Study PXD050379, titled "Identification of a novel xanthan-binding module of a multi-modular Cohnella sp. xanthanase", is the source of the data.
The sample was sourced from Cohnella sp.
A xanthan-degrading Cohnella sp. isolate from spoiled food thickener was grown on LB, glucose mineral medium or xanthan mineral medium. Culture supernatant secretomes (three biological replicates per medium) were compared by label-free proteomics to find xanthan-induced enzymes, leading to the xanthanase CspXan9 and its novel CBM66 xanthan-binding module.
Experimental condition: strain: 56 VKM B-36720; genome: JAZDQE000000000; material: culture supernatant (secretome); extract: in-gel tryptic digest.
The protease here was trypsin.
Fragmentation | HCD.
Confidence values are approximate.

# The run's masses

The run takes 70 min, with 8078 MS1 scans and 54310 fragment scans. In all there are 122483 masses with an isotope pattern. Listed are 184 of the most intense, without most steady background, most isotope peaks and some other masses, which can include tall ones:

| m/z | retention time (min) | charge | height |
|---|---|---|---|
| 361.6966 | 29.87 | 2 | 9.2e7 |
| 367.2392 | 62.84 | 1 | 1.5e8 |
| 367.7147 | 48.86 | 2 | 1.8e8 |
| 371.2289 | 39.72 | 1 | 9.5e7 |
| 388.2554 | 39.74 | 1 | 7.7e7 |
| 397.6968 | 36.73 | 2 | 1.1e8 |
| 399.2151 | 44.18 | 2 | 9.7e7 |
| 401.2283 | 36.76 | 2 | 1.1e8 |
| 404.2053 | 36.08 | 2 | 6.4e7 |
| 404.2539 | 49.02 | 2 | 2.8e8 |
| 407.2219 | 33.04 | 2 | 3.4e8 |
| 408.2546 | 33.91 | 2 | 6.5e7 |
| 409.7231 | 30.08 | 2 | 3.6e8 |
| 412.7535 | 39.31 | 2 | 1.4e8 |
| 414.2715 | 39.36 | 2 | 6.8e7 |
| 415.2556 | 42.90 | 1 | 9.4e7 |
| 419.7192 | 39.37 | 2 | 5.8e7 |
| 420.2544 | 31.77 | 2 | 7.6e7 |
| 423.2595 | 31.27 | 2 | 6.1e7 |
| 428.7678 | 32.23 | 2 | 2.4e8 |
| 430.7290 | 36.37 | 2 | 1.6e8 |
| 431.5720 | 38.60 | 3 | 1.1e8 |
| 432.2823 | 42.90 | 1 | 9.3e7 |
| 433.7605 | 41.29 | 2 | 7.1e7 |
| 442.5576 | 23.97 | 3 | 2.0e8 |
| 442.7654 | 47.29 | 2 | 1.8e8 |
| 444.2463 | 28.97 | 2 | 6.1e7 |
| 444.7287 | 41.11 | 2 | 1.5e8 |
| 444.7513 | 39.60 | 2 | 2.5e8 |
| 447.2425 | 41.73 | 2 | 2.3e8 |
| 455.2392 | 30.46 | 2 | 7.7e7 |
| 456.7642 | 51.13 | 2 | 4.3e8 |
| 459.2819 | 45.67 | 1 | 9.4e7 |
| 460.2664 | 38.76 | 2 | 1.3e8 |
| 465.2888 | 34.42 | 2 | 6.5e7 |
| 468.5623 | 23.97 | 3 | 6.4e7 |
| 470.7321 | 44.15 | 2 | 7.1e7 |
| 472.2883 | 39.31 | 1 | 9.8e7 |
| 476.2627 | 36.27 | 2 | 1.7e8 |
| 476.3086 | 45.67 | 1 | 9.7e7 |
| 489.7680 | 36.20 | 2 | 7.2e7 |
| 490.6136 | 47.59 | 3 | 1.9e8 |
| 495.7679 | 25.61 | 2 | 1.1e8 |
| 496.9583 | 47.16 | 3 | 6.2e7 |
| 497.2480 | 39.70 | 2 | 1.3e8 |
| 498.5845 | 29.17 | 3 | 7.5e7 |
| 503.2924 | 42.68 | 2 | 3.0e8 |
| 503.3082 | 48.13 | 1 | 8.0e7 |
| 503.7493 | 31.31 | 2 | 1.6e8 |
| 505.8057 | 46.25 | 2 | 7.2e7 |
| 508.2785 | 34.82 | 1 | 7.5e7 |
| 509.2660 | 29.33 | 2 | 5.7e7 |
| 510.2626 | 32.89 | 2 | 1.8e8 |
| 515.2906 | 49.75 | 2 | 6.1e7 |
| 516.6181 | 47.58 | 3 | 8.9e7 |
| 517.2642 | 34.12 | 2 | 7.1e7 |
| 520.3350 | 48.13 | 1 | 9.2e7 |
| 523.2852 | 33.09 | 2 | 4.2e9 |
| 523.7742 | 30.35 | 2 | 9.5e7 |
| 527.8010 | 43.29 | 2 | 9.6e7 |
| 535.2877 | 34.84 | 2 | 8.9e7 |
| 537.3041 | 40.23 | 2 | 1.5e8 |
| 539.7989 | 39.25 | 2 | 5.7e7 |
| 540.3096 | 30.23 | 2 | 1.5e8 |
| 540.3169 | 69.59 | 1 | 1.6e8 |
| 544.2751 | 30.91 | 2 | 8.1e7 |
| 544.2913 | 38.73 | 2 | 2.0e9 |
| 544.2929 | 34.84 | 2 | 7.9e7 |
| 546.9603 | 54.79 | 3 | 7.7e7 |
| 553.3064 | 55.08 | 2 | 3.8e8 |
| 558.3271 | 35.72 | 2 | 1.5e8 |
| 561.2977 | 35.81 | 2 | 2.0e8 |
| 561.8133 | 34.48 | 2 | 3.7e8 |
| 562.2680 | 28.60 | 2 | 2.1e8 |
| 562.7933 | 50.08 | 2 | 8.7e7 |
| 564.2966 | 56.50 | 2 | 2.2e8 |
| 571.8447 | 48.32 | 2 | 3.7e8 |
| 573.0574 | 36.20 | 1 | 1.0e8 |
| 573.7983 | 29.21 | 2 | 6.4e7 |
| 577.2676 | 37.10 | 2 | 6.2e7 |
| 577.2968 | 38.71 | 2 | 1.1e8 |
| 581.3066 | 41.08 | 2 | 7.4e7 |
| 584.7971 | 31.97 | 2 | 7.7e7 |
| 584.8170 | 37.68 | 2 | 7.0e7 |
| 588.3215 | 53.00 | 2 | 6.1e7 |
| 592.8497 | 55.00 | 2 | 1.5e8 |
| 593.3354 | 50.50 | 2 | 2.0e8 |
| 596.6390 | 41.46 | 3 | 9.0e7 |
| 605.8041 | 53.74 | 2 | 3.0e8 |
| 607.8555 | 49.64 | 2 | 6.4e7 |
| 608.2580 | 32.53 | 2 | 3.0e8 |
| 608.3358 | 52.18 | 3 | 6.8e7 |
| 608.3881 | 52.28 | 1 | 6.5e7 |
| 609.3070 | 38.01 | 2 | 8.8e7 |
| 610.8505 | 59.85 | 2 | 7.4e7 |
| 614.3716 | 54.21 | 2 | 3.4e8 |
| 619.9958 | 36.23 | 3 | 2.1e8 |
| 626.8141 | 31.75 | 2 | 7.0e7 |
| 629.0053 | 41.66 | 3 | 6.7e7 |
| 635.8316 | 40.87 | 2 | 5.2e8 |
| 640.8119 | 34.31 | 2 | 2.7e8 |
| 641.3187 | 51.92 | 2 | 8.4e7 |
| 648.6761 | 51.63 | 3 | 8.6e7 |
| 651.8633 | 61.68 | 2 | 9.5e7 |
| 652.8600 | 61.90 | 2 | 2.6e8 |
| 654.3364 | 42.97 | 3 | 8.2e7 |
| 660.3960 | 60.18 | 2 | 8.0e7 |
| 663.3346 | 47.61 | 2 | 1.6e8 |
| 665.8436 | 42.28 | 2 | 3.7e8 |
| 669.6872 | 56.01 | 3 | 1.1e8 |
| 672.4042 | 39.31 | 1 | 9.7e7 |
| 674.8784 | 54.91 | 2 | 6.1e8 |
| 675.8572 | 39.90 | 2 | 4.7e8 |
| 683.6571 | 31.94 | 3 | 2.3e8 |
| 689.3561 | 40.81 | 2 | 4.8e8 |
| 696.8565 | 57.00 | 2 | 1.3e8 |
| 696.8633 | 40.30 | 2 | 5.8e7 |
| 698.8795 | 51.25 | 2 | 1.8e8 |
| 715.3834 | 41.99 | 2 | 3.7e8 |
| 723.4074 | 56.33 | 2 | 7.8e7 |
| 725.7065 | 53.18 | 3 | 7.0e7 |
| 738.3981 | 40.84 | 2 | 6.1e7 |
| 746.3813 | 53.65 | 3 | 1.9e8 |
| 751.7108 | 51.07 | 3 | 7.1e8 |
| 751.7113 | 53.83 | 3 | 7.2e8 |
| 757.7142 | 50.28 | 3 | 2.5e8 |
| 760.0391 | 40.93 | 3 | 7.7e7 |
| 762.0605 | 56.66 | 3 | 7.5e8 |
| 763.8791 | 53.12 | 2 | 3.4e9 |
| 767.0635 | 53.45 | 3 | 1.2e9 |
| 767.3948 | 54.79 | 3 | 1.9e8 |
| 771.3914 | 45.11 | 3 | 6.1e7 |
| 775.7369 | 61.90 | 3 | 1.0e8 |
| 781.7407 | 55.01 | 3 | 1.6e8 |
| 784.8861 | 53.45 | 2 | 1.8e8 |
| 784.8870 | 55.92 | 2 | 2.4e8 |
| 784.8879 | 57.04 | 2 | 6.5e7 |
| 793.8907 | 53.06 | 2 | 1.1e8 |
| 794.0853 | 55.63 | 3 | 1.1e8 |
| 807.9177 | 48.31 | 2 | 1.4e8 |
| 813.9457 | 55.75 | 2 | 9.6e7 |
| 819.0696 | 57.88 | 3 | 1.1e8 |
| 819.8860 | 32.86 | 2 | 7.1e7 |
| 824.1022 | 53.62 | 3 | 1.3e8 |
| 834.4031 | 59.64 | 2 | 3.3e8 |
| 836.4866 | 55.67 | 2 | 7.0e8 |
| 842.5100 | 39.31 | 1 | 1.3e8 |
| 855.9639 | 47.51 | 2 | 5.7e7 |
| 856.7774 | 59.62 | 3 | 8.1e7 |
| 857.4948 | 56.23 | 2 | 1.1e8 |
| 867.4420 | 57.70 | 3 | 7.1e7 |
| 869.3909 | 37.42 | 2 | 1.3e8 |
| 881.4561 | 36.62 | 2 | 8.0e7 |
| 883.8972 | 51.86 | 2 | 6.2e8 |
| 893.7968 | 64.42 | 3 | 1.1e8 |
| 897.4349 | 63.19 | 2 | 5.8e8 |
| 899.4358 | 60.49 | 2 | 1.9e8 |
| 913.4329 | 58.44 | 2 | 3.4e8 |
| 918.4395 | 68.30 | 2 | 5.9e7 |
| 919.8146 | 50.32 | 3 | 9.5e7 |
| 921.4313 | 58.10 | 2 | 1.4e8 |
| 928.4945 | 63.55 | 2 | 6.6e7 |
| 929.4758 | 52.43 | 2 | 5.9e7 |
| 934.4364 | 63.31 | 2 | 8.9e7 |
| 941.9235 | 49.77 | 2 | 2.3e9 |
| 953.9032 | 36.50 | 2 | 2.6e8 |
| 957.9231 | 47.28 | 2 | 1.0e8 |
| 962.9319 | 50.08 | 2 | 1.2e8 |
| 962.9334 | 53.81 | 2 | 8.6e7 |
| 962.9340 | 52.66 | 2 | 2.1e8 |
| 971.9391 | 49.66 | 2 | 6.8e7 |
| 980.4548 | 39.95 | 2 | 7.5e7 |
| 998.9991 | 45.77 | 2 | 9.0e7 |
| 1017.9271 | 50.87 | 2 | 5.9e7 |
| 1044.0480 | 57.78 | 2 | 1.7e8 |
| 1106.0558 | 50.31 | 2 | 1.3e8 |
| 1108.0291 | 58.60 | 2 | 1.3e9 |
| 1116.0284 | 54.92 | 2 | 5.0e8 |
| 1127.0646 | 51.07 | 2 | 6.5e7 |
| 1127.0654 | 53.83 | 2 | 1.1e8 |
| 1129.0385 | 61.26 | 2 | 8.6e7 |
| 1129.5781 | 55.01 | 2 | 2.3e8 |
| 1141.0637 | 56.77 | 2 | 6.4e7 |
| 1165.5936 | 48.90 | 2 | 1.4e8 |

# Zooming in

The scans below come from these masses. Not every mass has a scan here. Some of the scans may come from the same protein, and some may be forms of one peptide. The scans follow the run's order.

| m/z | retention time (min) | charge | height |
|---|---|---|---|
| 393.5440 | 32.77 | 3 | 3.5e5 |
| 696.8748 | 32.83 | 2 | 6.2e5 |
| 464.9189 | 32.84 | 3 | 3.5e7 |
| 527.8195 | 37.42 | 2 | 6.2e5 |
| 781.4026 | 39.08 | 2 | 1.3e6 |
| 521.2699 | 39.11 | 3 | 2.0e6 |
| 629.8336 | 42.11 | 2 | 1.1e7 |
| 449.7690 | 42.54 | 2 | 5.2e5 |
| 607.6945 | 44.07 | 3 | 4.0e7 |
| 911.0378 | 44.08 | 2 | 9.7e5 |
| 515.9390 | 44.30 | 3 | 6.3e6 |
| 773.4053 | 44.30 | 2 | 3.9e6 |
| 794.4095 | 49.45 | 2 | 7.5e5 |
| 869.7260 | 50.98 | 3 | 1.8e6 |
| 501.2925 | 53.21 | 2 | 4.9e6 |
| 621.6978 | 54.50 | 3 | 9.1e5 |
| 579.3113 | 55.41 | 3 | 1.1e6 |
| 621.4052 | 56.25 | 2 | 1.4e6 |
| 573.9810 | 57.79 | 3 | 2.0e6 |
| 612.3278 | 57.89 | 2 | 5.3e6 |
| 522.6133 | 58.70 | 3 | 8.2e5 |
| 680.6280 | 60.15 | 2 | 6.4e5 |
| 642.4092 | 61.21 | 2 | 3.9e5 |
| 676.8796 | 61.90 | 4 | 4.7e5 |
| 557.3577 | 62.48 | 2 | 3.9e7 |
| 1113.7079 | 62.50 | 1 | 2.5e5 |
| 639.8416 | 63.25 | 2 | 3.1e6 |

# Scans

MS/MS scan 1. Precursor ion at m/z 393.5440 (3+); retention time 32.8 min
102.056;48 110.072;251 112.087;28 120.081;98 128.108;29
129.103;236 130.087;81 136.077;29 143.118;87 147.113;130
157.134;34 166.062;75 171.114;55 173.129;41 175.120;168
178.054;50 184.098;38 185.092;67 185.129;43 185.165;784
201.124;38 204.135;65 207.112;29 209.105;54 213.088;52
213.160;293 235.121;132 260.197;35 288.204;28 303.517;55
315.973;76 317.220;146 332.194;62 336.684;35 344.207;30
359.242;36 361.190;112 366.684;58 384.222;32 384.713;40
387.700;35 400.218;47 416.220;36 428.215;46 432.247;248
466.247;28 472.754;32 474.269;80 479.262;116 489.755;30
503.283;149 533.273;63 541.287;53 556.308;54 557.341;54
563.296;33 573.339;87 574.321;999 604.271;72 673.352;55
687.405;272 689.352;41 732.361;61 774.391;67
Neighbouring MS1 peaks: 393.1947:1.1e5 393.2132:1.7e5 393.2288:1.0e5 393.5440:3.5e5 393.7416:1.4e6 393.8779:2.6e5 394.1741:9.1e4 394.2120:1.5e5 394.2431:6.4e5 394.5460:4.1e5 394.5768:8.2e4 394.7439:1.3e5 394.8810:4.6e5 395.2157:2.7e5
Ranking: {"PHAVTGHFGAGK": "high, 99%"}
Source protein: Small ribosomal subunit protein uS5 (rpsE, A0ABT6TC60, Cohnella hashimotonis)
Explained peaks: imm. H at 110.072; imm. F at 120.081; y1-H2O at 129.103; y1-NH3 at 130.087; y1 at 147.113; y2 at 204.135; b2 at 235.121; y4 at 332.194; y11+++ at 361.190; y8++ at 387.700; y10++ at 472.754; y5 at 479.262; y11++ at 541.287; b6 at 563.296; y7 at 673.352; y8 at 774.391

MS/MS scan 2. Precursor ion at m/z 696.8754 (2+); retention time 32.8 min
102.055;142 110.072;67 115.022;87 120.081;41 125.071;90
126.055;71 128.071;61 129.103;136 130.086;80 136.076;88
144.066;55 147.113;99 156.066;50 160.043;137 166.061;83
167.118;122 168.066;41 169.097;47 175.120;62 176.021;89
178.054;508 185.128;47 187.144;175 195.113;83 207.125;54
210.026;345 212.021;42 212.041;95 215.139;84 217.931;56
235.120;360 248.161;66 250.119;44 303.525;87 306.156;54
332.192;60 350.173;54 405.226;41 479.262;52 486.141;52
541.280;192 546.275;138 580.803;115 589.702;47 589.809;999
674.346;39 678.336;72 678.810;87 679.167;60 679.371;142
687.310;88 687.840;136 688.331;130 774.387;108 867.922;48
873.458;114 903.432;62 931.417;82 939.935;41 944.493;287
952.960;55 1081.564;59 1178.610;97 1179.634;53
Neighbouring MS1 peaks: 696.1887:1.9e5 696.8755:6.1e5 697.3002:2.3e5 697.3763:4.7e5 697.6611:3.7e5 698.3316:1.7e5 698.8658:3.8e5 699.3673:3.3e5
Relative to scan 1, this peptide measures about 214.13 Da heavier. Recurring here: that scan's y1, y4, y5, y8 and y11++.
Ranking: {"TIPHAVTGHFGAGK": "high, 99%"}
Source protein: Small ribosomal subunit protein uS5 (rpsE, A0ABT6TC60, Cohnella hashimotonis)
Explained peaks: imm. H at 110.072; imm. F at 120.081; y1-H2O at 129.103; y1-NH3 at 130.086; y1 at 147.113; a2 at 187.144; b2 at 215.139; int. PHA at 306.156; y4 at 332.192; int. PHAV at 405.226; y5 at 479.262; y11++ at 541.280; y12-H2O++ at 580.803; y12++ at 589.809; y8 at 774.387; y9 at 873.458; y10 at 944.493; y11 at 1081.564; y12 at 1178.610

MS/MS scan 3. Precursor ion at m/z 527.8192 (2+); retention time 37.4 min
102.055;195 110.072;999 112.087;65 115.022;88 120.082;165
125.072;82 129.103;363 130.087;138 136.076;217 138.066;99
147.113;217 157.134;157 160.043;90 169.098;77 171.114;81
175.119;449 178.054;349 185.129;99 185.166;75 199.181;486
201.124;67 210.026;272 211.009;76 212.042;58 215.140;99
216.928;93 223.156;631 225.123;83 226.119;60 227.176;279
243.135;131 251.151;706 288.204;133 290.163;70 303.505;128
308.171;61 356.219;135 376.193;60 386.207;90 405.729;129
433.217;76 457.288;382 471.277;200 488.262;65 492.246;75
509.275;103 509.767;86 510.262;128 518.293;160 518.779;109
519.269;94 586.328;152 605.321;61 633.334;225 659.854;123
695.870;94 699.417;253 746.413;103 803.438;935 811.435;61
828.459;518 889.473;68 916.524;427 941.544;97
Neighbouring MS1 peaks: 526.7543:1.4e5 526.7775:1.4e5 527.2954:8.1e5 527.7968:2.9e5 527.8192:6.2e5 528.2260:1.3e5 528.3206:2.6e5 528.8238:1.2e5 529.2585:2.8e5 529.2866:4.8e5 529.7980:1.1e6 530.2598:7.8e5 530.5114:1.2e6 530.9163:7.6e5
Ranking: {"ILELEPGKR": "high, 99%"}
Source protein: 3-hydroxyacyl-[acyl-carrier-protein] dehydratase FabZ (fabZ, A0ABT6TTW0, Cohnella hashimotonis)
Explained peaks: imm. E at 102.055; imm. R-NH3 at 112.087; y1 at 175.119; a2 at 199.181; b2 at 227.176; b3 at 356.219; y7-H2O++ at 405.729; y4 at 457.288; y8++ at 471.277; y5 at 586.328; y6 at 699.417; y7-NH3 at 811.435; y7 at 828.459; y8 at 941.544

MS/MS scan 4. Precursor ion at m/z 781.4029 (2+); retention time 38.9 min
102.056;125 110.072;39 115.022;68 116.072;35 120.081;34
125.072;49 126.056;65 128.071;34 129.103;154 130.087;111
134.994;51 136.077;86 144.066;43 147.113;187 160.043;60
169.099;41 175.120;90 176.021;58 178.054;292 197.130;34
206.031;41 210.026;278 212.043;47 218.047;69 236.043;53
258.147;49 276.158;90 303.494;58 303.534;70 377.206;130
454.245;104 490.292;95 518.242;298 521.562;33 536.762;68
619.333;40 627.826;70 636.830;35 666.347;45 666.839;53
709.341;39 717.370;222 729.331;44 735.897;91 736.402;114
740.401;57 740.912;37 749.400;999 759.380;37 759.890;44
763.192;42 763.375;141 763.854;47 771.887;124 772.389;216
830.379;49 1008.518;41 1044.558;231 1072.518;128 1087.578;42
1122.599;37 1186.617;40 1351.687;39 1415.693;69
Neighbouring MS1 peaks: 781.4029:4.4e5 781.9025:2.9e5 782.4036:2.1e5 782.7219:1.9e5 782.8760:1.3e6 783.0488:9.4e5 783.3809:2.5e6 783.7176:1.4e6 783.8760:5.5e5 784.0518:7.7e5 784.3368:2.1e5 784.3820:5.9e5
Ranking: {"M[+15.9949]RVDPNTLELTEK": "high, 99%"}
Source protein: Small ribosomal subunit protein uS5 (rpsE, A0ABT6TC60, Cohnella hashimotonis)
Explained peaks: imm. E at 102.056; y1-H2O at 129.103; y1-NH3 at 130.087; y1 at 147.113; y2-H2O at 258.147; y2 at 276.158; y3 at 377.206; b4-CH4SO at 454.245; y4 at 490.292; b4 at 518.242; b9++ at 536.762; y5 at 619.333; b6 at 729.331; p-CH4SO++ at 749.400; p-H2O++ at 772.389; b7 at 830.379; b9-CH4SO at 1008.518; y9 at 1044.558; b9 at 1072.518; b12-CH4SO at 1351.687; b12 at 1415.693

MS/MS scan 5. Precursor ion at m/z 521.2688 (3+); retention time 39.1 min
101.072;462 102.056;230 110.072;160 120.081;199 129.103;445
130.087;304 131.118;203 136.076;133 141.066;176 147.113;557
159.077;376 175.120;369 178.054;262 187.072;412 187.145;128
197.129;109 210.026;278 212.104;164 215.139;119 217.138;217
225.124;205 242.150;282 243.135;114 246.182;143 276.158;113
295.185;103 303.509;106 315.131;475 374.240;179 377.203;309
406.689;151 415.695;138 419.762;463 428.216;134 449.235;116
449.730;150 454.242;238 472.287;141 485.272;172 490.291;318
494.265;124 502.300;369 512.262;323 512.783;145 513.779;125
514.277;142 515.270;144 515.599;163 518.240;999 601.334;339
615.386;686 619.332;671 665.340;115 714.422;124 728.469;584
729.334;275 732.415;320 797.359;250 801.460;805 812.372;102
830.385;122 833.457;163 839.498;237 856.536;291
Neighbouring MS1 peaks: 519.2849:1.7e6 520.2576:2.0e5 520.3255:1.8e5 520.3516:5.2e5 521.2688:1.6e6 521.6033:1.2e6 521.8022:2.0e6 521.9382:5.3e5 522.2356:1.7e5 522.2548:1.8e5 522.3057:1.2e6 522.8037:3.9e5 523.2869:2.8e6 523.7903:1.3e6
The same neutral mass as scan 4, in a different charge state and at about the same time. The peaks in common include that scan's b4, b6, b7, y1, y2, y3, y4 and y5.
Ranking: {"M[+15.9949]RVDPNTLELTEK": "high, 99%"}
Source protein: Small ribosomal subunit protein uS5 (rpsE, A0ABT6TC60, Cohnella hashimotonis)
Explained peaks: imm. E at 102.056; y1-H2O at 129.103; y1-NH3 at 130.087; y1 at 147.113; y2 at 276.158; y3 at 377.203; b7-H2O++ at 406.689; b7++ at 415.695; b4-CH4SO at 454.242; y4 at 490.291; y9-H2O++ at 513.779; y9-NH3++ at 514.277; p-H2O+++ at 515.270; p-NH3+++ at 515.599; b4 at 518.240; y5 at 619.332; b6-CH4SO at 665.340; b6 at 729.334; y6 at 732.415; b7-H2O at 812.372; b7 at 830.385; y7 at 833.457

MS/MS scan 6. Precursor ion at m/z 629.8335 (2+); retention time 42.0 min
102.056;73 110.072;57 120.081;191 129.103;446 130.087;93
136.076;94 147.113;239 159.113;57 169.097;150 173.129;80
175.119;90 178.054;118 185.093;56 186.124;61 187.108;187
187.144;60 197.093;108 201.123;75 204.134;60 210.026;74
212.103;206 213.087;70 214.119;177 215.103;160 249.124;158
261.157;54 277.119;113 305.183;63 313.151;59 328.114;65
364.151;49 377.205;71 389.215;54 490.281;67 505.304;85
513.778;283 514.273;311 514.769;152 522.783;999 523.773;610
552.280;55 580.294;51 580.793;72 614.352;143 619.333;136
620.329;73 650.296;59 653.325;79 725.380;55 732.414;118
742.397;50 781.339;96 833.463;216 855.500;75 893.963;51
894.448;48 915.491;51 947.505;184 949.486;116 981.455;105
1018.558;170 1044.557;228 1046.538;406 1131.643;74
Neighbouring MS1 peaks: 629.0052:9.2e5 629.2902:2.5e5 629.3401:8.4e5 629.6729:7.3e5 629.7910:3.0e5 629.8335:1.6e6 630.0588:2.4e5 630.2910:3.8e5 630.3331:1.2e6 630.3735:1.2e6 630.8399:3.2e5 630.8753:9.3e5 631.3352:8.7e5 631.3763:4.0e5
Relative to scan 5, this peptide measures about 303.13 Da lighter. Shared peaks include scan 5's y1, y3, y5, y6 and y7. Shifted by that mass: scan 5's b4 to 215.103 (b2 here).
Ranking: {"VDPNTLELTEK": "high, 99%"}
Source protein: Small ribosomal subunit protein uS5 (rpsE, A0ABT6TC60, Cohnella hashimotonis)
Explained peaks: imm. E at 102.056; y1-H2O at 129.103; y1-NH3 at 130.087; y1 at 147.113; a2 at 187.108; b2-H2O at 197.093; b2 at 215.103; int. PNT at 313.151; y3 at 377.205; y9-H2O++ at 513.778; y9-NH3++ at 514.273; y9++ at 522.783; y10++ at 580.294; y10++ isotope at 580.793; y5 at 619.333; y6 at 732.414; y7 at 833.463; y8 at 947.505; y9 at 1044.557
Probable co-eluting peptide: KLYIQPGDVVK [z=2] - y6 at 614.352; y8 at 855.500; b8 at 915.491; y9 at 1018.558; y10 at 1131.643

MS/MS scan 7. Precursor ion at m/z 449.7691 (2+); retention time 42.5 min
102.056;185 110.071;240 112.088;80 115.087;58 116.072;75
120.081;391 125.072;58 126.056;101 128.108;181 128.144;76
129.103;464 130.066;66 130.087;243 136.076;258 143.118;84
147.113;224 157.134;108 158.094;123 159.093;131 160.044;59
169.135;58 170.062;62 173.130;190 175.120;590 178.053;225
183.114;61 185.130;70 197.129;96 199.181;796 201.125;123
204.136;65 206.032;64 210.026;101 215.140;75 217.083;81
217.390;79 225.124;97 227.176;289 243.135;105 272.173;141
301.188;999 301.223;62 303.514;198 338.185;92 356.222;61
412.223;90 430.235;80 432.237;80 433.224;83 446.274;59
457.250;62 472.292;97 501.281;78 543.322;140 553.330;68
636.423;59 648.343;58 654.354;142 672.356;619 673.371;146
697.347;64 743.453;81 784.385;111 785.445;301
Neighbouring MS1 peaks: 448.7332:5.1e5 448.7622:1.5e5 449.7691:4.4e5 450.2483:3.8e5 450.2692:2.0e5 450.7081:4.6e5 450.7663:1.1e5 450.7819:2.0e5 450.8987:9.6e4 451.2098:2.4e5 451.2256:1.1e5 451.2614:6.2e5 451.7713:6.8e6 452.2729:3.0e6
Against scan 3, the neutral mass is about 156.10 Da lighter. The peaks in common include scan 3's b2 and b3. Moved by the same mass: scan 3's y4 to 301.188 (y3 here), y5 to 430.235 (y4 here), y6 to 543.322 (y5 here), y7 to 672.356 (y6 here), y8 to 785.445 (y7 here).
Ranking: {"ILELEPGK": "high, 99%"}
Source protein: 3-hydroxyacyl-[acyl-carrier-protein] dehydratase FabZ (fabZ, A0ABT6TTW0, Cohnella hashimotonis)
Explained peaks: imm. E at 102.056; y1-H2O at 129.103; y1-NH3 at 130.087; y1 at 147.113; a2 at 199.181; y2 at 204.136; b2 at 227.176; y3 at 301.188; b3 at 356.222; y4-H2O at 412.223; y4 at 430.235; y5 at 543.322; y6-H2O at 654.354; y6 at 672.356; y7 at 785.445

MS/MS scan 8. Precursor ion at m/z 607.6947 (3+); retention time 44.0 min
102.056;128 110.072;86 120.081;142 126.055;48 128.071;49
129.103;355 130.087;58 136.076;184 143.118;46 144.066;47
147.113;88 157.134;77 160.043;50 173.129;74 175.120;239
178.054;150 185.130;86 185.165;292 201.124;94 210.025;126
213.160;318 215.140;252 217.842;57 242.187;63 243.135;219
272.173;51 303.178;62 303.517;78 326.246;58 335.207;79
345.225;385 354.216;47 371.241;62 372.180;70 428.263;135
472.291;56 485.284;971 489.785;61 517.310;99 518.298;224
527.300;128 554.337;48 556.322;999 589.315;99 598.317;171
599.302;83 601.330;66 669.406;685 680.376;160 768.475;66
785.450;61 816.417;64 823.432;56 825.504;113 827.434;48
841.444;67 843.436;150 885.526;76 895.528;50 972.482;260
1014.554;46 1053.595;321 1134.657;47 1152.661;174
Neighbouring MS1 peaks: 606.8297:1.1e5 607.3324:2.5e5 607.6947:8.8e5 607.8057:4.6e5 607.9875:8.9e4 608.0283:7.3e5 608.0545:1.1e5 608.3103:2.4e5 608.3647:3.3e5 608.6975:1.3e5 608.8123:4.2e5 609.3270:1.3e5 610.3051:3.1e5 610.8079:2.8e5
Ranking: {"VLLKPASEGTGVIAGGPVR": "high, 99%"}
Source protein: Small ribosomal subunit protein uS5 (rpsE, A0ABT6TC60, Cohnella hashimotonis)
Explained peaks: imm. E at 102.056; int. IA-CO at 157.134; y1 at 175.120; int. IA at 185.130; a2 at 185.165; b2 at 213.160; int. LK at 242.187; b3 at 326.246; y7++ at 335.207; y3-NH3 at 354.216; y3 at 371.241; y4 at 428.263; y5 at 485.284; b10-H2O++ at 489.785; b11-H2O++ at 518.298; b11++ at 527.300; y6 at 556.322; y7 at 669.406; y8 at 768.475; y9 at 825.504; b9 at 895.528; b11 at 1053.595; b12-H2O at 1134.657; b12 at 1152.661

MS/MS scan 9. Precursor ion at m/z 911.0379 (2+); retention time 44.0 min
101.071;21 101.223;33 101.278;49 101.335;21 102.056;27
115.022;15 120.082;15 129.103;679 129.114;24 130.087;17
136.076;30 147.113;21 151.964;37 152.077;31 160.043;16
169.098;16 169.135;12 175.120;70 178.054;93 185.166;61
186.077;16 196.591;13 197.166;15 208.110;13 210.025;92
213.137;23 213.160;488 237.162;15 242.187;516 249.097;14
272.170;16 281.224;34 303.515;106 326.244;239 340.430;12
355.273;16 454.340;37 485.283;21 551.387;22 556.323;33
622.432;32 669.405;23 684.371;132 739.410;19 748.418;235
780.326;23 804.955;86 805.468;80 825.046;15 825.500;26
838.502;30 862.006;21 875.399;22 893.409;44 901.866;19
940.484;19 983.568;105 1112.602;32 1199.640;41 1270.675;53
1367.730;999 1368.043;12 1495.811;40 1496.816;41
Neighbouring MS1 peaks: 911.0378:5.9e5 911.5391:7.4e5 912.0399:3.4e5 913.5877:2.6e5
The same neutral mass as scan 8, at another charge and at about the same time. Recurring here: that scan's b2, b3, y1, y5, y6, y7 and y9.
Ranking: {"VLLKPASEGTGVIAGGPVR": "high, 99%"}
Source protein: Small ribosomal subunit protein uS5 (rpsE, A0ABT6TC60, Cohnella hashimotonis)
Explained peaks: imm. E at 102.056; imm. R at 129.114; int. PA at 169.098; y1 at 175.120; a2 at 185.166; b2 at 213.160; int. LK at 242.187; b3 at 326.244; int. LLK at 355.273; b4 at 454.340; y5 at 485.283; b5 at 551.387; y6 at 556.323; b6 at 622.432; y7 at 669.405; y15++ at 684.371; y16-H2O++ at 739.410; y16++ at 748.418; y17++ at 804.955; y9 at 825.500; b8 at 838.502; y11 at 983.568; y12 at 1112.602; y13 at 1199.640; y14 at 1270.675; y15 at 1367.730; y16 at 1495.811; y16 isotope at 1496.816

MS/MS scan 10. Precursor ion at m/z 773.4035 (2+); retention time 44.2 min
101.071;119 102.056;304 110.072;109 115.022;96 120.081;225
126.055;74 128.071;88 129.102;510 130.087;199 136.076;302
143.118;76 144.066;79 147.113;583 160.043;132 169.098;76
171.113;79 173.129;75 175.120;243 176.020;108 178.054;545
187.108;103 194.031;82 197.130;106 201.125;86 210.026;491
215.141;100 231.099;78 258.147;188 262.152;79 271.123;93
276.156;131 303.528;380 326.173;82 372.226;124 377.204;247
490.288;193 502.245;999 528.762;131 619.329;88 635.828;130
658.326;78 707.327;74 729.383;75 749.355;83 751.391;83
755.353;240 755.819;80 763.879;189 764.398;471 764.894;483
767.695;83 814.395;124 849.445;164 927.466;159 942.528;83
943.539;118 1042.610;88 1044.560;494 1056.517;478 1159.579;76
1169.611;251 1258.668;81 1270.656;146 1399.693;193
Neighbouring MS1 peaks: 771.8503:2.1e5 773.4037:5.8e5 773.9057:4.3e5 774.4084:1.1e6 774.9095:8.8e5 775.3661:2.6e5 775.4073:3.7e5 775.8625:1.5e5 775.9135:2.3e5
Against scan 5, this peptide measures about 15.99 Da lighter. The peaks in common include that scan's y1, y2, y3, y4 and y5. Shifted by that mass: that scan's b4 to 502.245, b7 to 814.395.
Ranking: {"MRVDPNTLELTEK": "high, 99%"}
Source protein: Small ribosomal subunit protein uS5 (rpsE, A0ABT6TC60, Cohnella hashimotonis)
Explained peaks: imm. E at 102.056; y1-H2O at 129.102; y1-NH3 at 130.087; y1 at 147.113; int. TL-H2O at 197.130; int. TL at 215.141; int. TE at 231.099; y2-H2O at 258.147; b2-NH3 at 271.123; y2 at 276.156; y3 at 377.204; y4 at 490.288; b4 at 502.245; b9++ at 528.762; y5 at 619.329; b11++ at 635.828; p-H2O++ at 764.398; p-NH3++ at 764.894; b7 at 814.395; b8 at 927.466; y9 at 1044.560; b9 at 1056.517; y10 at 1159.579; b10 at 1169.611; b11 at 1270.656; b12 at 1399.693

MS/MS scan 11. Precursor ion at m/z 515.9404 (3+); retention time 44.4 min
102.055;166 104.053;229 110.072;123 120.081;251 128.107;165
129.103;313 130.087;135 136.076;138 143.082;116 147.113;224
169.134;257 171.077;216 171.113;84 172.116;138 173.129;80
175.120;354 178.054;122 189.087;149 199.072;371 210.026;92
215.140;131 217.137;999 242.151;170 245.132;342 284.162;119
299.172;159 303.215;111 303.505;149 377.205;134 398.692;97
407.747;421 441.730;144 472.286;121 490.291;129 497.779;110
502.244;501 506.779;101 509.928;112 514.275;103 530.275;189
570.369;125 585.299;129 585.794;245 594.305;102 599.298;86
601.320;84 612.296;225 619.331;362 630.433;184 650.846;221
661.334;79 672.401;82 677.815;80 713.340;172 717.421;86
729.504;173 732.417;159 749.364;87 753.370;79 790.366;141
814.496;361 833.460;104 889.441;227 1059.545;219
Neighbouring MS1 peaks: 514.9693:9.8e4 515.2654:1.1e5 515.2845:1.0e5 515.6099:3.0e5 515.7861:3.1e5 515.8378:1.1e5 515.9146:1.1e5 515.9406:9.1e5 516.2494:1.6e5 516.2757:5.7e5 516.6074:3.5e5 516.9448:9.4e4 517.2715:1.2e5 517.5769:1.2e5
Same neutral mass as scan 10, at another charge and at about the same time. Shared peaks include that scan's b4, y1, y3, y4 and y5.
Ranking: {"MRVDPNTLELTEK": "high, 99%"}
Source protein: Small ribosomal subunit protein uS5 (rpsE, A0ABT6TC60, Cohnella hashimotonis)
Explained peaks: imm. E at 102.055; imm. M at 104.053; y1-H2O at 129.103; y1-NH3 at 130.087; y1 at 147.113; y3 at 377.205; b7-H2O++ at 398.692; y4-H2O at 472.286; y4 at 490.291; b4 at 502.244; p-H2O+++ at 509.928; y9-NH3++ at 514.275; b10++ at 585.299; b5 at 599.298; y5-H2O at 601.320; y5 at 619.331; b6 at 713.340; y6 at 732.417; y7 at 833.460

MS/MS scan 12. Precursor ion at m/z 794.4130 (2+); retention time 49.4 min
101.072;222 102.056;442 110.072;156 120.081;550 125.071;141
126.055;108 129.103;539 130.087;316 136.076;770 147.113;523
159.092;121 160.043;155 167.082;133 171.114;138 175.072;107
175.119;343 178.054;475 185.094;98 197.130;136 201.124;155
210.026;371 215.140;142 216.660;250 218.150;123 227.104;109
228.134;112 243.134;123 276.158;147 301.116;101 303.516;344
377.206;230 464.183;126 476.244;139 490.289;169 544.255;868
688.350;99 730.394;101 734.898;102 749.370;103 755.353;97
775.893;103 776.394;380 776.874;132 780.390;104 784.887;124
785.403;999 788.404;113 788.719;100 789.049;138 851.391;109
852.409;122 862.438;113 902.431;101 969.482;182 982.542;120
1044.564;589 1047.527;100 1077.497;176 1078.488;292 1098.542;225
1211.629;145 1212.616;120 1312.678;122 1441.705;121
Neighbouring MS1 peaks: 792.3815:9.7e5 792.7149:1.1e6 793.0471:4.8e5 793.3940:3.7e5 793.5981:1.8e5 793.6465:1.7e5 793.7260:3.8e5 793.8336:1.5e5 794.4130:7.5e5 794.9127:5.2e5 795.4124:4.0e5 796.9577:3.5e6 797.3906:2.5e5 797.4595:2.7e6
Against scan 11, this peptide measures about 42.01 Da heavier. The peaks in common include scan 11's y1, y3 and y4. Moved by the same mass: scan 11's b4 to 544.255, b6 to 755.353.
Ranking: {"[+42.0106]-MRVDPNTLELTEK": "high, 99%"}
Source protein: Small ribosomal subunit protein uS5 (rpsE, A0ABT6TC60, Cohnella hashimotonis)
Explained peaks: imm. E at 102.056; y1-H2O at 129.103; y1-NH3 at 130.087; y1 at 147.113; y2 at 276.158; y3 at 377.206; b8-H2O++ at 476.244; y4 at 490.289; b4 at 544.255; b6 at 755.353; p-H2O++ at 785.403; b8 at 969.482; y9 at 1044.564; b9 at 1098.542; b10 at 1211.629; b11 at 1312.678; b12 at 1441.705

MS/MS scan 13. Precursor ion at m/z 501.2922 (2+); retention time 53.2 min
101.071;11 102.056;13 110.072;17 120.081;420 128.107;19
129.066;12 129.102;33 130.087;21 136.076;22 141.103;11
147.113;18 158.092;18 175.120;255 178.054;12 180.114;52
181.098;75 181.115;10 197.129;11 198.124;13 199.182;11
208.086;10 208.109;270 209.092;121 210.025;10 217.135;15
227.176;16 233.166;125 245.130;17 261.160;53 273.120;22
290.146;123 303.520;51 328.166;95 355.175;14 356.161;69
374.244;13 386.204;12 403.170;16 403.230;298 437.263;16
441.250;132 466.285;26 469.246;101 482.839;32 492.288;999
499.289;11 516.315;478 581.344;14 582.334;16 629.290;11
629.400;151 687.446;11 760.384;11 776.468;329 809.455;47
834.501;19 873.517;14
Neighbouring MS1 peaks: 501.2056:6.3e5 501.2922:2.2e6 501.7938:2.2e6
Ranking: {"QPFLLIDR": "high, 99%"}
Source protein: 3-hydroxyacyl-[acyl-carrier-protein] dehydratase FabZ (fabZ, A0ABT6TTW0, Cohnella hashimotonis)
Explained peaks: a1 at 101.071; imm. F at 120.081; y1-NH3 at 158.092; y1 at 175.120; a2 at 198.124; int. LL-CO at 199.182; b2-H2O at 208.109; b2-NH3 at 209.092; int. PF-CO at 217.135; int. LL at 227.176; int. FL-CO at 233.166; int. PF at 245.130; int. FL at 261.160; y2-NH3 at 273.120; y2 at 290.146; b3-H2O at 355.175; b3-NH3 at 356.161; int. FLL at 374.244; y3-NH3 at 386.204; y3 at 403.230; y7++ at 437.263; b4-NH3 at 469.246; p-H2O++ at 492.288; y4-NH3 at 499.289; y4 at 516.315; b5-H2O at 581.344; b5-NH3 at 582.334; y5 at 629.400; y6 at 776.468; b7-H2O at 809.455; y7 at 873.517

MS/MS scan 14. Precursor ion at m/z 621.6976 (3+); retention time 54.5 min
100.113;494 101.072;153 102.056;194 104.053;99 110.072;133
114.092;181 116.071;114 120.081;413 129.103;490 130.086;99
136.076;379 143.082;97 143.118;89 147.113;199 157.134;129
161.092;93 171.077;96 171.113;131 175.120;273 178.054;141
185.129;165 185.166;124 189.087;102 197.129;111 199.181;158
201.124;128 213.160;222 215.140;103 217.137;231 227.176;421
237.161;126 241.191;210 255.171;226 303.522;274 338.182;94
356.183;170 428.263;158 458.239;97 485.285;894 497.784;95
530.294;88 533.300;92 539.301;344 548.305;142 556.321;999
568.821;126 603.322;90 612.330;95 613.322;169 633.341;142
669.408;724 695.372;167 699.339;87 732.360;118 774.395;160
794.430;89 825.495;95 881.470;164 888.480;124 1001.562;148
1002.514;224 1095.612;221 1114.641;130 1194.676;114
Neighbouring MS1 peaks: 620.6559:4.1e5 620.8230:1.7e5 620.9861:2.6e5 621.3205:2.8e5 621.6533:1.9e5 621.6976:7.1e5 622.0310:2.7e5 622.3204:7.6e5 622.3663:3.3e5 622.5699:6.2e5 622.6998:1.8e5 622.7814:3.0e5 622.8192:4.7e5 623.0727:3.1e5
Ranking: {"[+42.0106]-VLLKPASEGTGVIAGGPVR": "very low, 25%", "something unlisted": "medium, 75%"}
Source protein: Small ribosomal subunit protein uS5 (rpsE, A0ABT6TC60, Cohnella hashimotonis), if the peptide is right
Explained peaks: imm. E at 102.056; a1 at 114.092; y1 at 175.120; a2 at 227.176; b2-H2O at 237.161; b2 at 255.171; y4 at 428.263; y5 at 485.285; y6-NH3 at 539.301; b11++ at 548.305; y6 at 556.321; y7 at 669.408; y9 at 825.495; b11 at 1095.612; b12 at 1194.676

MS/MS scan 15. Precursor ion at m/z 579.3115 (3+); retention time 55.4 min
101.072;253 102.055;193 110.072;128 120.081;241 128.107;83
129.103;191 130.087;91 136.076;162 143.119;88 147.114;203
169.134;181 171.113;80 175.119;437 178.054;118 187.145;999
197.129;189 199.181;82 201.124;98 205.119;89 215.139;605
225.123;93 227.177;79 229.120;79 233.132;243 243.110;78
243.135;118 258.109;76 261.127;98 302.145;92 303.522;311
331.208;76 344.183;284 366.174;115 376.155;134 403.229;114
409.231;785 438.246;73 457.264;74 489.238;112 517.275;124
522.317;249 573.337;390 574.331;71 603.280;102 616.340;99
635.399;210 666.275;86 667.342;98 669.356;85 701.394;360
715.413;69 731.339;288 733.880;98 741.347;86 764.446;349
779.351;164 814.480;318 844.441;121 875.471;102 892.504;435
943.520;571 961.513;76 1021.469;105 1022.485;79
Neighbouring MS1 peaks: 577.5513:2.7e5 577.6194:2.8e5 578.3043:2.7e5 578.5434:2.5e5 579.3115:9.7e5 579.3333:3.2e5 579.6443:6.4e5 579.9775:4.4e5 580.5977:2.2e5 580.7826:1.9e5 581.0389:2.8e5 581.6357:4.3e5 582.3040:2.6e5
Ranking: {"M[+15.9949]LDINQIQEIIPHR": "high, 99%"}
Source protein: 3-hydroxyacyl-[acyl-carrier-protein] dehydratase FabZ (fabZ, A0ABT6TTW0, Cohnella hashimotonis)
Explained peaks: imm. Q at 101.072; imm. E at 102.055; imm. H at 110.072; y1 at 175.119; b2-CH4SO at 197.129; y3++ at 205.119; a2 at 233.132; b2 at 261.127; b3 at 376.155; y3 at 409.231; y7-NH3++ at 438.246; b4 at 489.238; y4 at 522.317; b5 at 603.280; y5 at 635.399; b6-CH4SO at 667.342; b6 at 731.339; y6 at 764.446; y7-NH3 at 875.471; y7 at 892.504

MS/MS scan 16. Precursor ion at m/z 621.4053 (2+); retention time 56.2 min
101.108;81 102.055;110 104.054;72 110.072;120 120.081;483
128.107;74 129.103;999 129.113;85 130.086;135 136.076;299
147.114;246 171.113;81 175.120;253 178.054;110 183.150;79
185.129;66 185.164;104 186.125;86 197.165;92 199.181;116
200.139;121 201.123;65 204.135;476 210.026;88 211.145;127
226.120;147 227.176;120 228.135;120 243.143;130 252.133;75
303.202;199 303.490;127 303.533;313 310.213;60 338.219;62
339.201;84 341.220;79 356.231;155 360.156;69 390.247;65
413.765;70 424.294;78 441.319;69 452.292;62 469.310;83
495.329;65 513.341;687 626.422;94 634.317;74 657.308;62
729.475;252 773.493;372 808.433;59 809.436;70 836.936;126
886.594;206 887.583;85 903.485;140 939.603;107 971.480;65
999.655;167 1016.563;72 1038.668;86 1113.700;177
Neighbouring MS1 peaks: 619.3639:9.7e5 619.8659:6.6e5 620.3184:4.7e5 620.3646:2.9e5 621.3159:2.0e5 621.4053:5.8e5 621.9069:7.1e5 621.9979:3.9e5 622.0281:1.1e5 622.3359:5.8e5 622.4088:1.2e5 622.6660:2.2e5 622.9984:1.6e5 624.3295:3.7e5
Ranking: {"KNLIFIPLVGK": "high, 99%"}
Source protein: Small ribosomal subunit protein uS5 (rpsE, A0ABT6TC60, Cohnella hashimotonis)
Explained peaks: a1 at 101.108; imm. F at 120.081; y1-H2O at 129.103; y1-NH3 at 130.086; y1 at 147.114; int. IP-CO at 183.150; y2-H2O at 186.125; int. LI-CO at 199.181; int. NL-CO at 200.139; y2 at 204.135; int. IP at 211.145; b2-NH3 at 226.120; int. LI at 227.176; int. NL at 228.135; b2 at 243.143; y3 at 303.202; int. PLV at 310.213; b3-H2O at 338.219; b3-NH3 at 339.201; int. NLI at 341.220; b3 at 356.231; b7++ at 413.765; a4 at 441.319; b4-NH3 at 452.292; b4 at 469.310; y5 at 513.341; y6 at 626.422; b6 at 729.475; y7 at 773.493; b8 at 939.603; y9 at 999.655; b9 at 1038.668; y10 at 1113.700

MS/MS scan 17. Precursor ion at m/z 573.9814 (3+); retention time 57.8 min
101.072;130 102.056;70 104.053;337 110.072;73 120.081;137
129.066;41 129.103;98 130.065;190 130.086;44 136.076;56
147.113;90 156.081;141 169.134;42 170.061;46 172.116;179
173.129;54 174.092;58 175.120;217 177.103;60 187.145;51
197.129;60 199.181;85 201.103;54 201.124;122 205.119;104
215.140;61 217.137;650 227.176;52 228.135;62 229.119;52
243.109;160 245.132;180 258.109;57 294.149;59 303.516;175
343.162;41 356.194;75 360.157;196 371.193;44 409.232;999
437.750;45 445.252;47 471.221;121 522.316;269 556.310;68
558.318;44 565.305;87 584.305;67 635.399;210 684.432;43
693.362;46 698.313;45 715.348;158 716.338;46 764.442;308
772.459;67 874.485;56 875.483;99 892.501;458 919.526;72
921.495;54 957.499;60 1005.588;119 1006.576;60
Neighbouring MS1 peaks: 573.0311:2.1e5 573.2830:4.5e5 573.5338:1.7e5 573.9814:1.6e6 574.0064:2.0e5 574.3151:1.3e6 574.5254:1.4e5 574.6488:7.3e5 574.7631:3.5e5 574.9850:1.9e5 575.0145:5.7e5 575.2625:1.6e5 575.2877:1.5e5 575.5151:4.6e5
Against scan 15, this peptide measures about 15.99 Da lighter. Recurring here: that scan's y1, y3, y3++, y4, y5, y6 and y7. Shifted by that mass: scan 15's b2 to 245.132, b3 to 360.157, b6 to 715.348.
Ranking: {"MLDINQIQEIIPHR": "high, 99%"}
Source protein: 3-hydroxyacyl-[acyl-carrier-protein] dehydratase FabZ (fabZ, A0ABT6TTW0, Cohnella hashimotonis)
Explained peaks: imm. Q at 101.072; imm. E at 102.056; imm. M at 104.053; imm. H at 110.072; y1 at 175.120; int. II-CO at 199.181; int. LD-CO at 201.124; y3++ at 205.119; a2 at 217.137; int. II at 227.176; int. IN at 228.135; int. LD at 229.119; int. NQ at 243.109; b2 at 245.132; int. QE at 258.109; int. DIN at 343.162; int. INQ at 356.194; b3 at 360.157; int. IQE at 371.193; y3 at 409.232; y7-H2O++ at 437.750; int. DINQ at 471.221; y4 at 522.316; y9-H2O++ at 558.318; y5 at 635.399; b6-NH3 at 698.313; b6 at 715.348; y6 at 764.442; y7-H2O at 874.485; y7-NH3 at 875.483; y7 at 892.501; y8 at 1005.588

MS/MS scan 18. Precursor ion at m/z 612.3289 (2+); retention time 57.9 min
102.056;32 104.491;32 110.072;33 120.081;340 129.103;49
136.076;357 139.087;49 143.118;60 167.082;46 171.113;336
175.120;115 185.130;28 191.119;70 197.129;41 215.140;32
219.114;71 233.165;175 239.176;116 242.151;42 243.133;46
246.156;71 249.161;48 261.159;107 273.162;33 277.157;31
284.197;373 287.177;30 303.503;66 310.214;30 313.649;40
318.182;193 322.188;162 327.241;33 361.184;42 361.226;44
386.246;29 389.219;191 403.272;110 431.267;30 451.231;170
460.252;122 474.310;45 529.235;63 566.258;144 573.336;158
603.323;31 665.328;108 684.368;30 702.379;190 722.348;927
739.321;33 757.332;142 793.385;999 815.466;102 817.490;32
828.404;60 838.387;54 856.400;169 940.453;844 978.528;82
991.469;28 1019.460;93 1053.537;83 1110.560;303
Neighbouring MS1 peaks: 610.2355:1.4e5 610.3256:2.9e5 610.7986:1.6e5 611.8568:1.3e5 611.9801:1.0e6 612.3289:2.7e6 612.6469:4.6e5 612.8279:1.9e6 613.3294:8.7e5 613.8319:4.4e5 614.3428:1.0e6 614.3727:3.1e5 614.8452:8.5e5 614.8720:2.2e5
Ranking: {"IGLFAGVDEFR": "high, 99%"}
Source protein: 3-hydroxyacyl-[acyl-carrier-protein] dehydratase FabZ (fabZ, A0ABT6TTW0, Cohnella hashimotonis)
Explained peaks: imm. E at 102.056; imm. F at 120.081; a2 at 143.118; b2 at 171.113; y1 at 175.120; int. FA-CO at 191.119; int. FA at 219.114; int. LF-CO at 233.165; int. LF at 261.159; b3 at 284.197; int. GLF at 318.182; y2 at 322.188; int. GLFA at 389.219; a4 at 403.272; b4 at 431.267; y3 at 451.231; y4 at 566.258; p-H2O++ at 603.323; y5 at 665.328; y6 at 722.348; y7 at 793.385; y8 at 940.453; y9 at 1053.537; y10 at 1110.560

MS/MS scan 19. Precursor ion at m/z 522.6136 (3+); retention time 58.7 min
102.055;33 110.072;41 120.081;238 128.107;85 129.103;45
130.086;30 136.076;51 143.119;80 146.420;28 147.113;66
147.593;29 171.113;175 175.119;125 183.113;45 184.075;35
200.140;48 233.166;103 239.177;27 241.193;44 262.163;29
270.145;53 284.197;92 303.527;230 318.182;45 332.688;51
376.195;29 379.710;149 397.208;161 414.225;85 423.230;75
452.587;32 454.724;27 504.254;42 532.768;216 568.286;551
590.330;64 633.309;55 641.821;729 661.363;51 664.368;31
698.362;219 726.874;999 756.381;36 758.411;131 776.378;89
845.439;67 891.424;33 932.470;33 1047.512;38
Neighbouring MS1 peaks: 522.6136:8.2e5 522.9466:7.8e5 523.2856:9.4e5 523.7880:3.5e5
Relative to scan 18, the neutral mass is about 342.18 Da heavier. The peaks in common include scan 18's b2, b3 and y1. Shifted by that mass: scan 18's y2 to 664.368 (y4 here).
Ranking: {"IGLFAGVDEFRWR": "high, 99%"}
Source protein: 3-hydroxyacyl-[acyl-carrier-protein] dehydratase FabZ (fabZ, A0ABT6TTW0, Cohnella hashimotonis)
Explained peaks: imm. E at 102.055; imm. F at 120.081; a2 at 143.119; b2 at 171.113; y1 at 175.119; b3 at 284.197; int. GLF at 318.182; y4++ at 332.688; y5++ at 397.208; y6++ at 454.724; y7++ at 504.254; y8++ at 532.768; y9++ at 568.286; y10-NH3++ at 633.309; y10++ at 641.821; y4 at 664.368; y11++ at 698.362; y12++ at 726.874; y5-NH3 at 776.378

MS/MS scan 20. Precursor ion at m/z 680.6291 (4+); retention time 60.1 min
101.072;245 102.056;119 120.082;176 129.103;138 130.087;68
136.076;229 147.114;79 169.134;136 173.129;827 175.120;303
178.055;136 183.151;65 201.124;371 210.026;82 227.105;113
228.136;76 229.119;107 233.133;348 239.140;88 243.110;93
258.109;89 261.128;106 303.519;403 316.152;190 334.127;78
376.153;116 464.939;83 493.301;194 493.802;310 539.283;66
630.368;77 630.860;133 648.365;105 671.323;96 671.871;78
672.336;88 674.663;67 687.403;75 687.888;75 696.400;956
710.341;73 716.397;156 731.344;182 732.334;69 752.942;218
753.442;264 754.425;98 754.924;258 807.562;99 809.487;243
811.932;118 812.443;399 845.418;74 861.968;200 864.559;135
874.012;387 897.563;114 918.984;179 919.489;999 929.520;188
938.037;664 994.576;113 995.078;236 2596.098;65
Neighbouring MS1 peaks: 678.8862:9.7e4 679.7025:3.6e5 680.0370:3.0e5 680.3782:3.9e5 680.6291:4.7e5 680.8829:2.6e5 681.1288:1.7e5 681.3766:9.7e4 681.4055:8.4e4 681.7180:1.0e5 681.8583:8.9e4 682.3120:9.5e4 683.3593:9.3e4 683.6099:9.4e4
Ranking: {"M[+15.9949]LDINQIQEIIPHRQPFLLIDR isolated at M+1": "fairly high, 85%", "something unlisted": "very low, 15%"}
Source protein: 3-hydroxyacyl-[acyl-carrier-protein] dehydratase FabZ (fabZ, A0ABT6TTW0, Cohnella hashimotonis)
Explained peaks: imm. Q at 101.072; imm. E at 102.056; imm. F at 120.082; y1 at 175.120; a2 at 233.133; b2 at 261.128; b3 at 376.153; b5-CH4SO at 539.283; y11-H2O++ at 687.403; y11-NH3++ at 687.888; y11++ at 696.400; b6 at 731.344; y12++ at 752.942; y12++ isotope at 753.442; y13++ at 809.487; y14++ at 874.012; y15-NH3++ at 929.520; y15++ at 938.037; y16++ at 994.576; y16++ isotope at 995.078

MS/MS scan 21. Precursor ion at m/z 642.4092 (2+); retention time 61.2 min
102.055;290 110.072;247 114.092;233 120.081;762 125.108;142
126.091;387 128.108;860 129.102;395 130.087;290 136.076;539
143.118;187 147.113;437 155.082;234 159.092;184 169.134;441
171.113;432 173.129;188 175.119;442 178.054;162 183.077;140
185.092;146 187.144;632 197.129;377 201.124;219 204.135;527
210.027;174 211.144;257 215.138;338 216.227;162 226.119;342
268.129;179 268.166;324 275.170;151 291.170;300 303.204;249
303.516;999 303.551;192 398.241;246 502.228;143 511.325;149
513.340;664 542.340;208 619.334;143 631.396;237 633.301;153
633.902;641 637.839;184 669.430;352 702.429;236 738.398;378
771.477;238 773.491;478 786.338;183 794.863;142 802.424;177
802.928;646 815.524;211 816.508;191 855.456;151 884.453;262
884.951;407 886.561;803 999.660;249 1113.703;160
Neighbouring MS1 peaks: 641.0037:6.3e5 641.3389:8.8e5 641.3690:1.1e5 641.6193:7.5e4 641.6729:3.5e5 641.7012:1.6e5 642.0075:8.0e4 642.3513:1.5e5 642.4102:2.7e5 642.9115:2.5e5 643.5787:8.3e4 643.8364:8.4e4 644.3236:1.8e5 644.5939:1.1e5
Against scan 16, this peptide measures about 42.01 Da heavier. The peaks in common include scan 16's y1, y2, y3, y5, y7, y9 and y10. Shifted by that mass: scan 16's b3 to 398.241, b4 to 511.325, b6 to 771.477.
Ranking: {"[+42.0106]-KNLIFIPLVGK": "fairly high, 90%"}
Source protein: Small ribosomal subunit protein uS5 (rpsE, A0ABT6TC60, Cohnella hashimotonis)
Explained peaks: imm. F at 120.081; y1-H2O at 129.102; y1-NH3 at 130.087; a1 at 143.118; y1 at 147.113; b1 at 171.113; y2 at 204.135; b2-NH3 at 268.129; y3 at 303.204; b3 at 398.241; b4 at 511.325; y5 at 513.340; p-NH3++ at 633.902; b6 at 771.477; y7 at 773.491; y9 at 999.660; y10 at 1113.703

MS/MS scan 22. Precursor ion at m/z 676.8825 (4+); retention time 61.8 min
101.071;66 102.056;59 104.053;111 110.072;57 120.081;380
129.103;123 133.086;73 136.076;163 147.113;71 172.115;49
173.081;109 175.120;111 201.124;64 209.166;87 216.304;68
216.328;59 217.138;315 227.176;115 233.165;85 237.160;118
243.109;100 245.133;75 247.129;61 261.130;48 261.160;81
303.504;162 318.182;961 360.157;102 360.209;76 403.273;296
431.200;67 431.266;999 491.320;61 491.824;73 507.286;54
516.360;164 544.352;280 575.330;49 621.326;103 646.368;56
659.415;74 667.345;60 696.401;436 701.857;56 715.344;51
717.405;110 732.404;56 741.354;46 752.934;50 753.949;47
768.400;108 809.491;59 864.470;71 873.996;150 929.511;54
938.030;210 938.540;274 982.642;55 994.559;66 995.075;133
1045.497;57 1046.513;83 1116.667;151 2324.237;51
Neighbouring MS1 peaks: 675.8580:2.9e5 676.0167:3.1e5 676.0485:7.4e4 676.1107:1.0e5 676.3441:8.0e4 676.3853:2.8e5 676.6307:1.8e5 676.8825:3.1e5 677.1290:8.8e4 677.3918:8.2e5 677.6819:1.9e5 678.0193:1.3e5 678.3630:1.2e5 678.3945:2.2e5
Ranking: {"MLDINQIQEIIPHRQPFLLIDR isolated at M+2": "fairly high, 90%"}
Source protein: 3-hydroxyacyl-[acyl-carrier-protein] dehydratase FabZ (fabZ, A0ABT6TTW0, Cohnella hashimotonis)
Explained peaks: imm. Q at 101.071; imm. E at 102.056; imm. M at 104.053; imm. H at 110.072; imm. F at 120.081; y1 at 175.120; a2 at 217.138; b2 at 245.133; b3 at 360.157; y11++ at 696.401; b6 at 715.344; y12++ at 752.934; y13++ at 809.491; y14++ at 873.996; y15-NH3++ at 929.511; y15++ at 938.030; y16++ at 994.559

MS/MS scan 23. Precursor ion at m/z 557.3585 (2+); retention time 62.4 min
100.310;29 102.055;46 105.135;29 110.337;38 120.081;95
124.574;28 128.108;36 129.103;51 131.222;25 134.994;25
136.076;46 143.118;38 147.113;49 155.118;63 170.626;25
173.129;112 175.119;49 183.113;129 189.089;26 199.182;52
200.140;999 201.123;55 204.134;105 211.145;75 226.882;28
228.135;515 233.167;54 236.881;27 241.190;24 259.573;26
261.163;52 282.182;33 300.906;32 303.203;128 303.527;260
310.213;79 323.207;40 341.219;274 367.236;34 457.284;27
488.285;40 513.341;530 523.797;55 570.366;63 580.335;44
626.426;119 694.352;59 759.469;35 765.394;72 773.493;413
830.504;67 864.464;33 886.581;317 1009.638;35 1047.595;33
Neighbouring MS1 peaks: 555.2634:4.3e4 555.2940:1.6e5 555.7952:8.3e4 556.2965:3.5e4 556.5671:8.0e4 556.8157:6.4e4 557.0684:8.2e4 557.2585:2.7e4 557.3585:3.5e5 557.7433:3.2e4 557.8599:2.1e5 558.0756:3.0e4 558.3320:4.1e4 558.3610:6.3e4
Against scan 16, this peptide measures about 128.09 Da lighter. Recurring here: that scan's y1, y2, y3, y5, y6 and y7. Shifted by that mass: scan 16's b3 to 228.135 (b2 here), b4 to 341.219 (b3 here).
Ranking: {"NLIFIPLVGK": "high, 99%"}
Source protein: Small ribosomal subunit protein uS5 (rpsE, A0ABT6TC60, Cohnella hashimotonis)
Explained peaks: imm. F at 120.081; y1-H2O at 129.103; y1 at 147.113; a2 at 200.140; y2 at 204.134; int. IP at 211.145; b2 at 228.135; y3 at 303.203; int. PLV at 310.213; b3-H2O at 323.207; b3 at 341.219; int. PLVG at 367.236; b4 at 488.285; y5 at 513.341; y6 at 626.426; y7 at 773.493; y8 at 886.581

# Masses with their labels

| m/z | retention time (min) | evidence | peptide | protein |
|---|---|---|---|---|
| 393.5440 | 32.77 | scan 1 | PHAVTGHFGAGK | rpsE |
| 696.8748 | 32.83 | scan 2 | TIPHAVTGHFGAGK | rpsE |
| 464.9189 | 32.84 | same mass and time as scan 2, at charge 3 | TIPHAVTGHFGAGK | rpsE |
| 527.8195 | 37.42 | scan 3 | ILELEPGKR | fabZ |
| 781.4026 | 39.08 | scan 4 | M[+15.9949]RVDPNTLELTEK | rpsE |
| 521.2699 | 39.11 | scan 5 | M[+15.9949]RVDPNTLELTEK | rpsE |
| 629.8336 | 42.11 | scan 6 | VDPNTLELTEK | rpsE |
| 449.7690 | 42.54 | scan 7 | ILELEPGK | fabZ |
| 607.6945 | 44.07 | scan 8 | VLLKPASEGTGVIAGGPVR | rpsE |
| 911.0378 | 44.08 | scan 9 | VLLKPASEGTGVIAGGPVR | rpsE |
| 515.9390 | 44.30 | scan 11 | MRVDPNTLELTEK | rpsE |
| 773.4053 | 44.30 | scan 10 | MRVDPNTLELTEK | rpsE |
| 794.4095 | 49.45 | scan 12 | [+42.0106]-MRVDPNTLELTEK | rpsE |
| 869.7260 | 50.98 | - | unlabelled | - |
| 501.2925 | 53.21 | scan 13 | QPFLLIDR | fabZ |
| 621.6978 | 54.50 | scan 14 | [+42.0106]-VLLKPASEGTGVIAGGPVR (only a guess) | rpsE, if the peptide is right |
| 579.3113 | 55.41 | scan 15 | M[+15.9949]LDINQIQEIIPHR | fabZ |
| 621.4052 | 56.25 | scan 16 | KNLIFIPLVGK | rpsE |
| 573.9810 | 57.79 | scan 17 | MLDINQIQEIIPHR | fabZ |
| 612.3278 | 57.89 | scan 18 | IGLFAGVDEFR | fabZ |
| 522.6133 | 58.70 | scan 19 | IGLFAGVDEFRWR | fabZ |
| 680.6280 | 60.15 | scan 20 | M[+15.9949]LDINQIQEIIPHRQPFLLIDR isolated at M+1 | fabZ |
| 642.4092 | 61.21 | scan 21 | [+42.0106]-KNLIFIPLVGK | rpsE |
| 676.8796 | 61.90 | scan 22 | MLDINQIQEIIPHRQPFLLIDR isolated at M+2 | fabZ |
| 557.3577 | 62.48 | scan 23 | NLIFIPLVGK | rpsE |
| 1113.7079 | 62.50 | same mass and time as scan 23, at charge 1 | NLIFIPLVGK | rpsE |
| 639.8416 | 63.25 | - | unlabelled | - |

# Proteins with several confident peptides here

- Scans 1, 2, 4, 5, 6, 8, 9, 10, 11, 12, 16, 21 and 23: 7 peptides of Small ribosomal subunit protein uS5 (rpsE, A0ABT6TC60, Cohnella hashimotonis). These scans cover residues 1-13 and 68-111 of its 165 residues. Scan 14 may belong here too.
- Scans 3, 7, 13, 15, 17, 18, 19, 20 and 22: 7 peptides of 3-hydroxyacyl-[acyl-carrier-protein] dehydratase FabZ (fabZ, A0ABT6TTW0, Cohnella hashimotonis). These scans cover residues 1-31 and 82-94 of its 146 residues.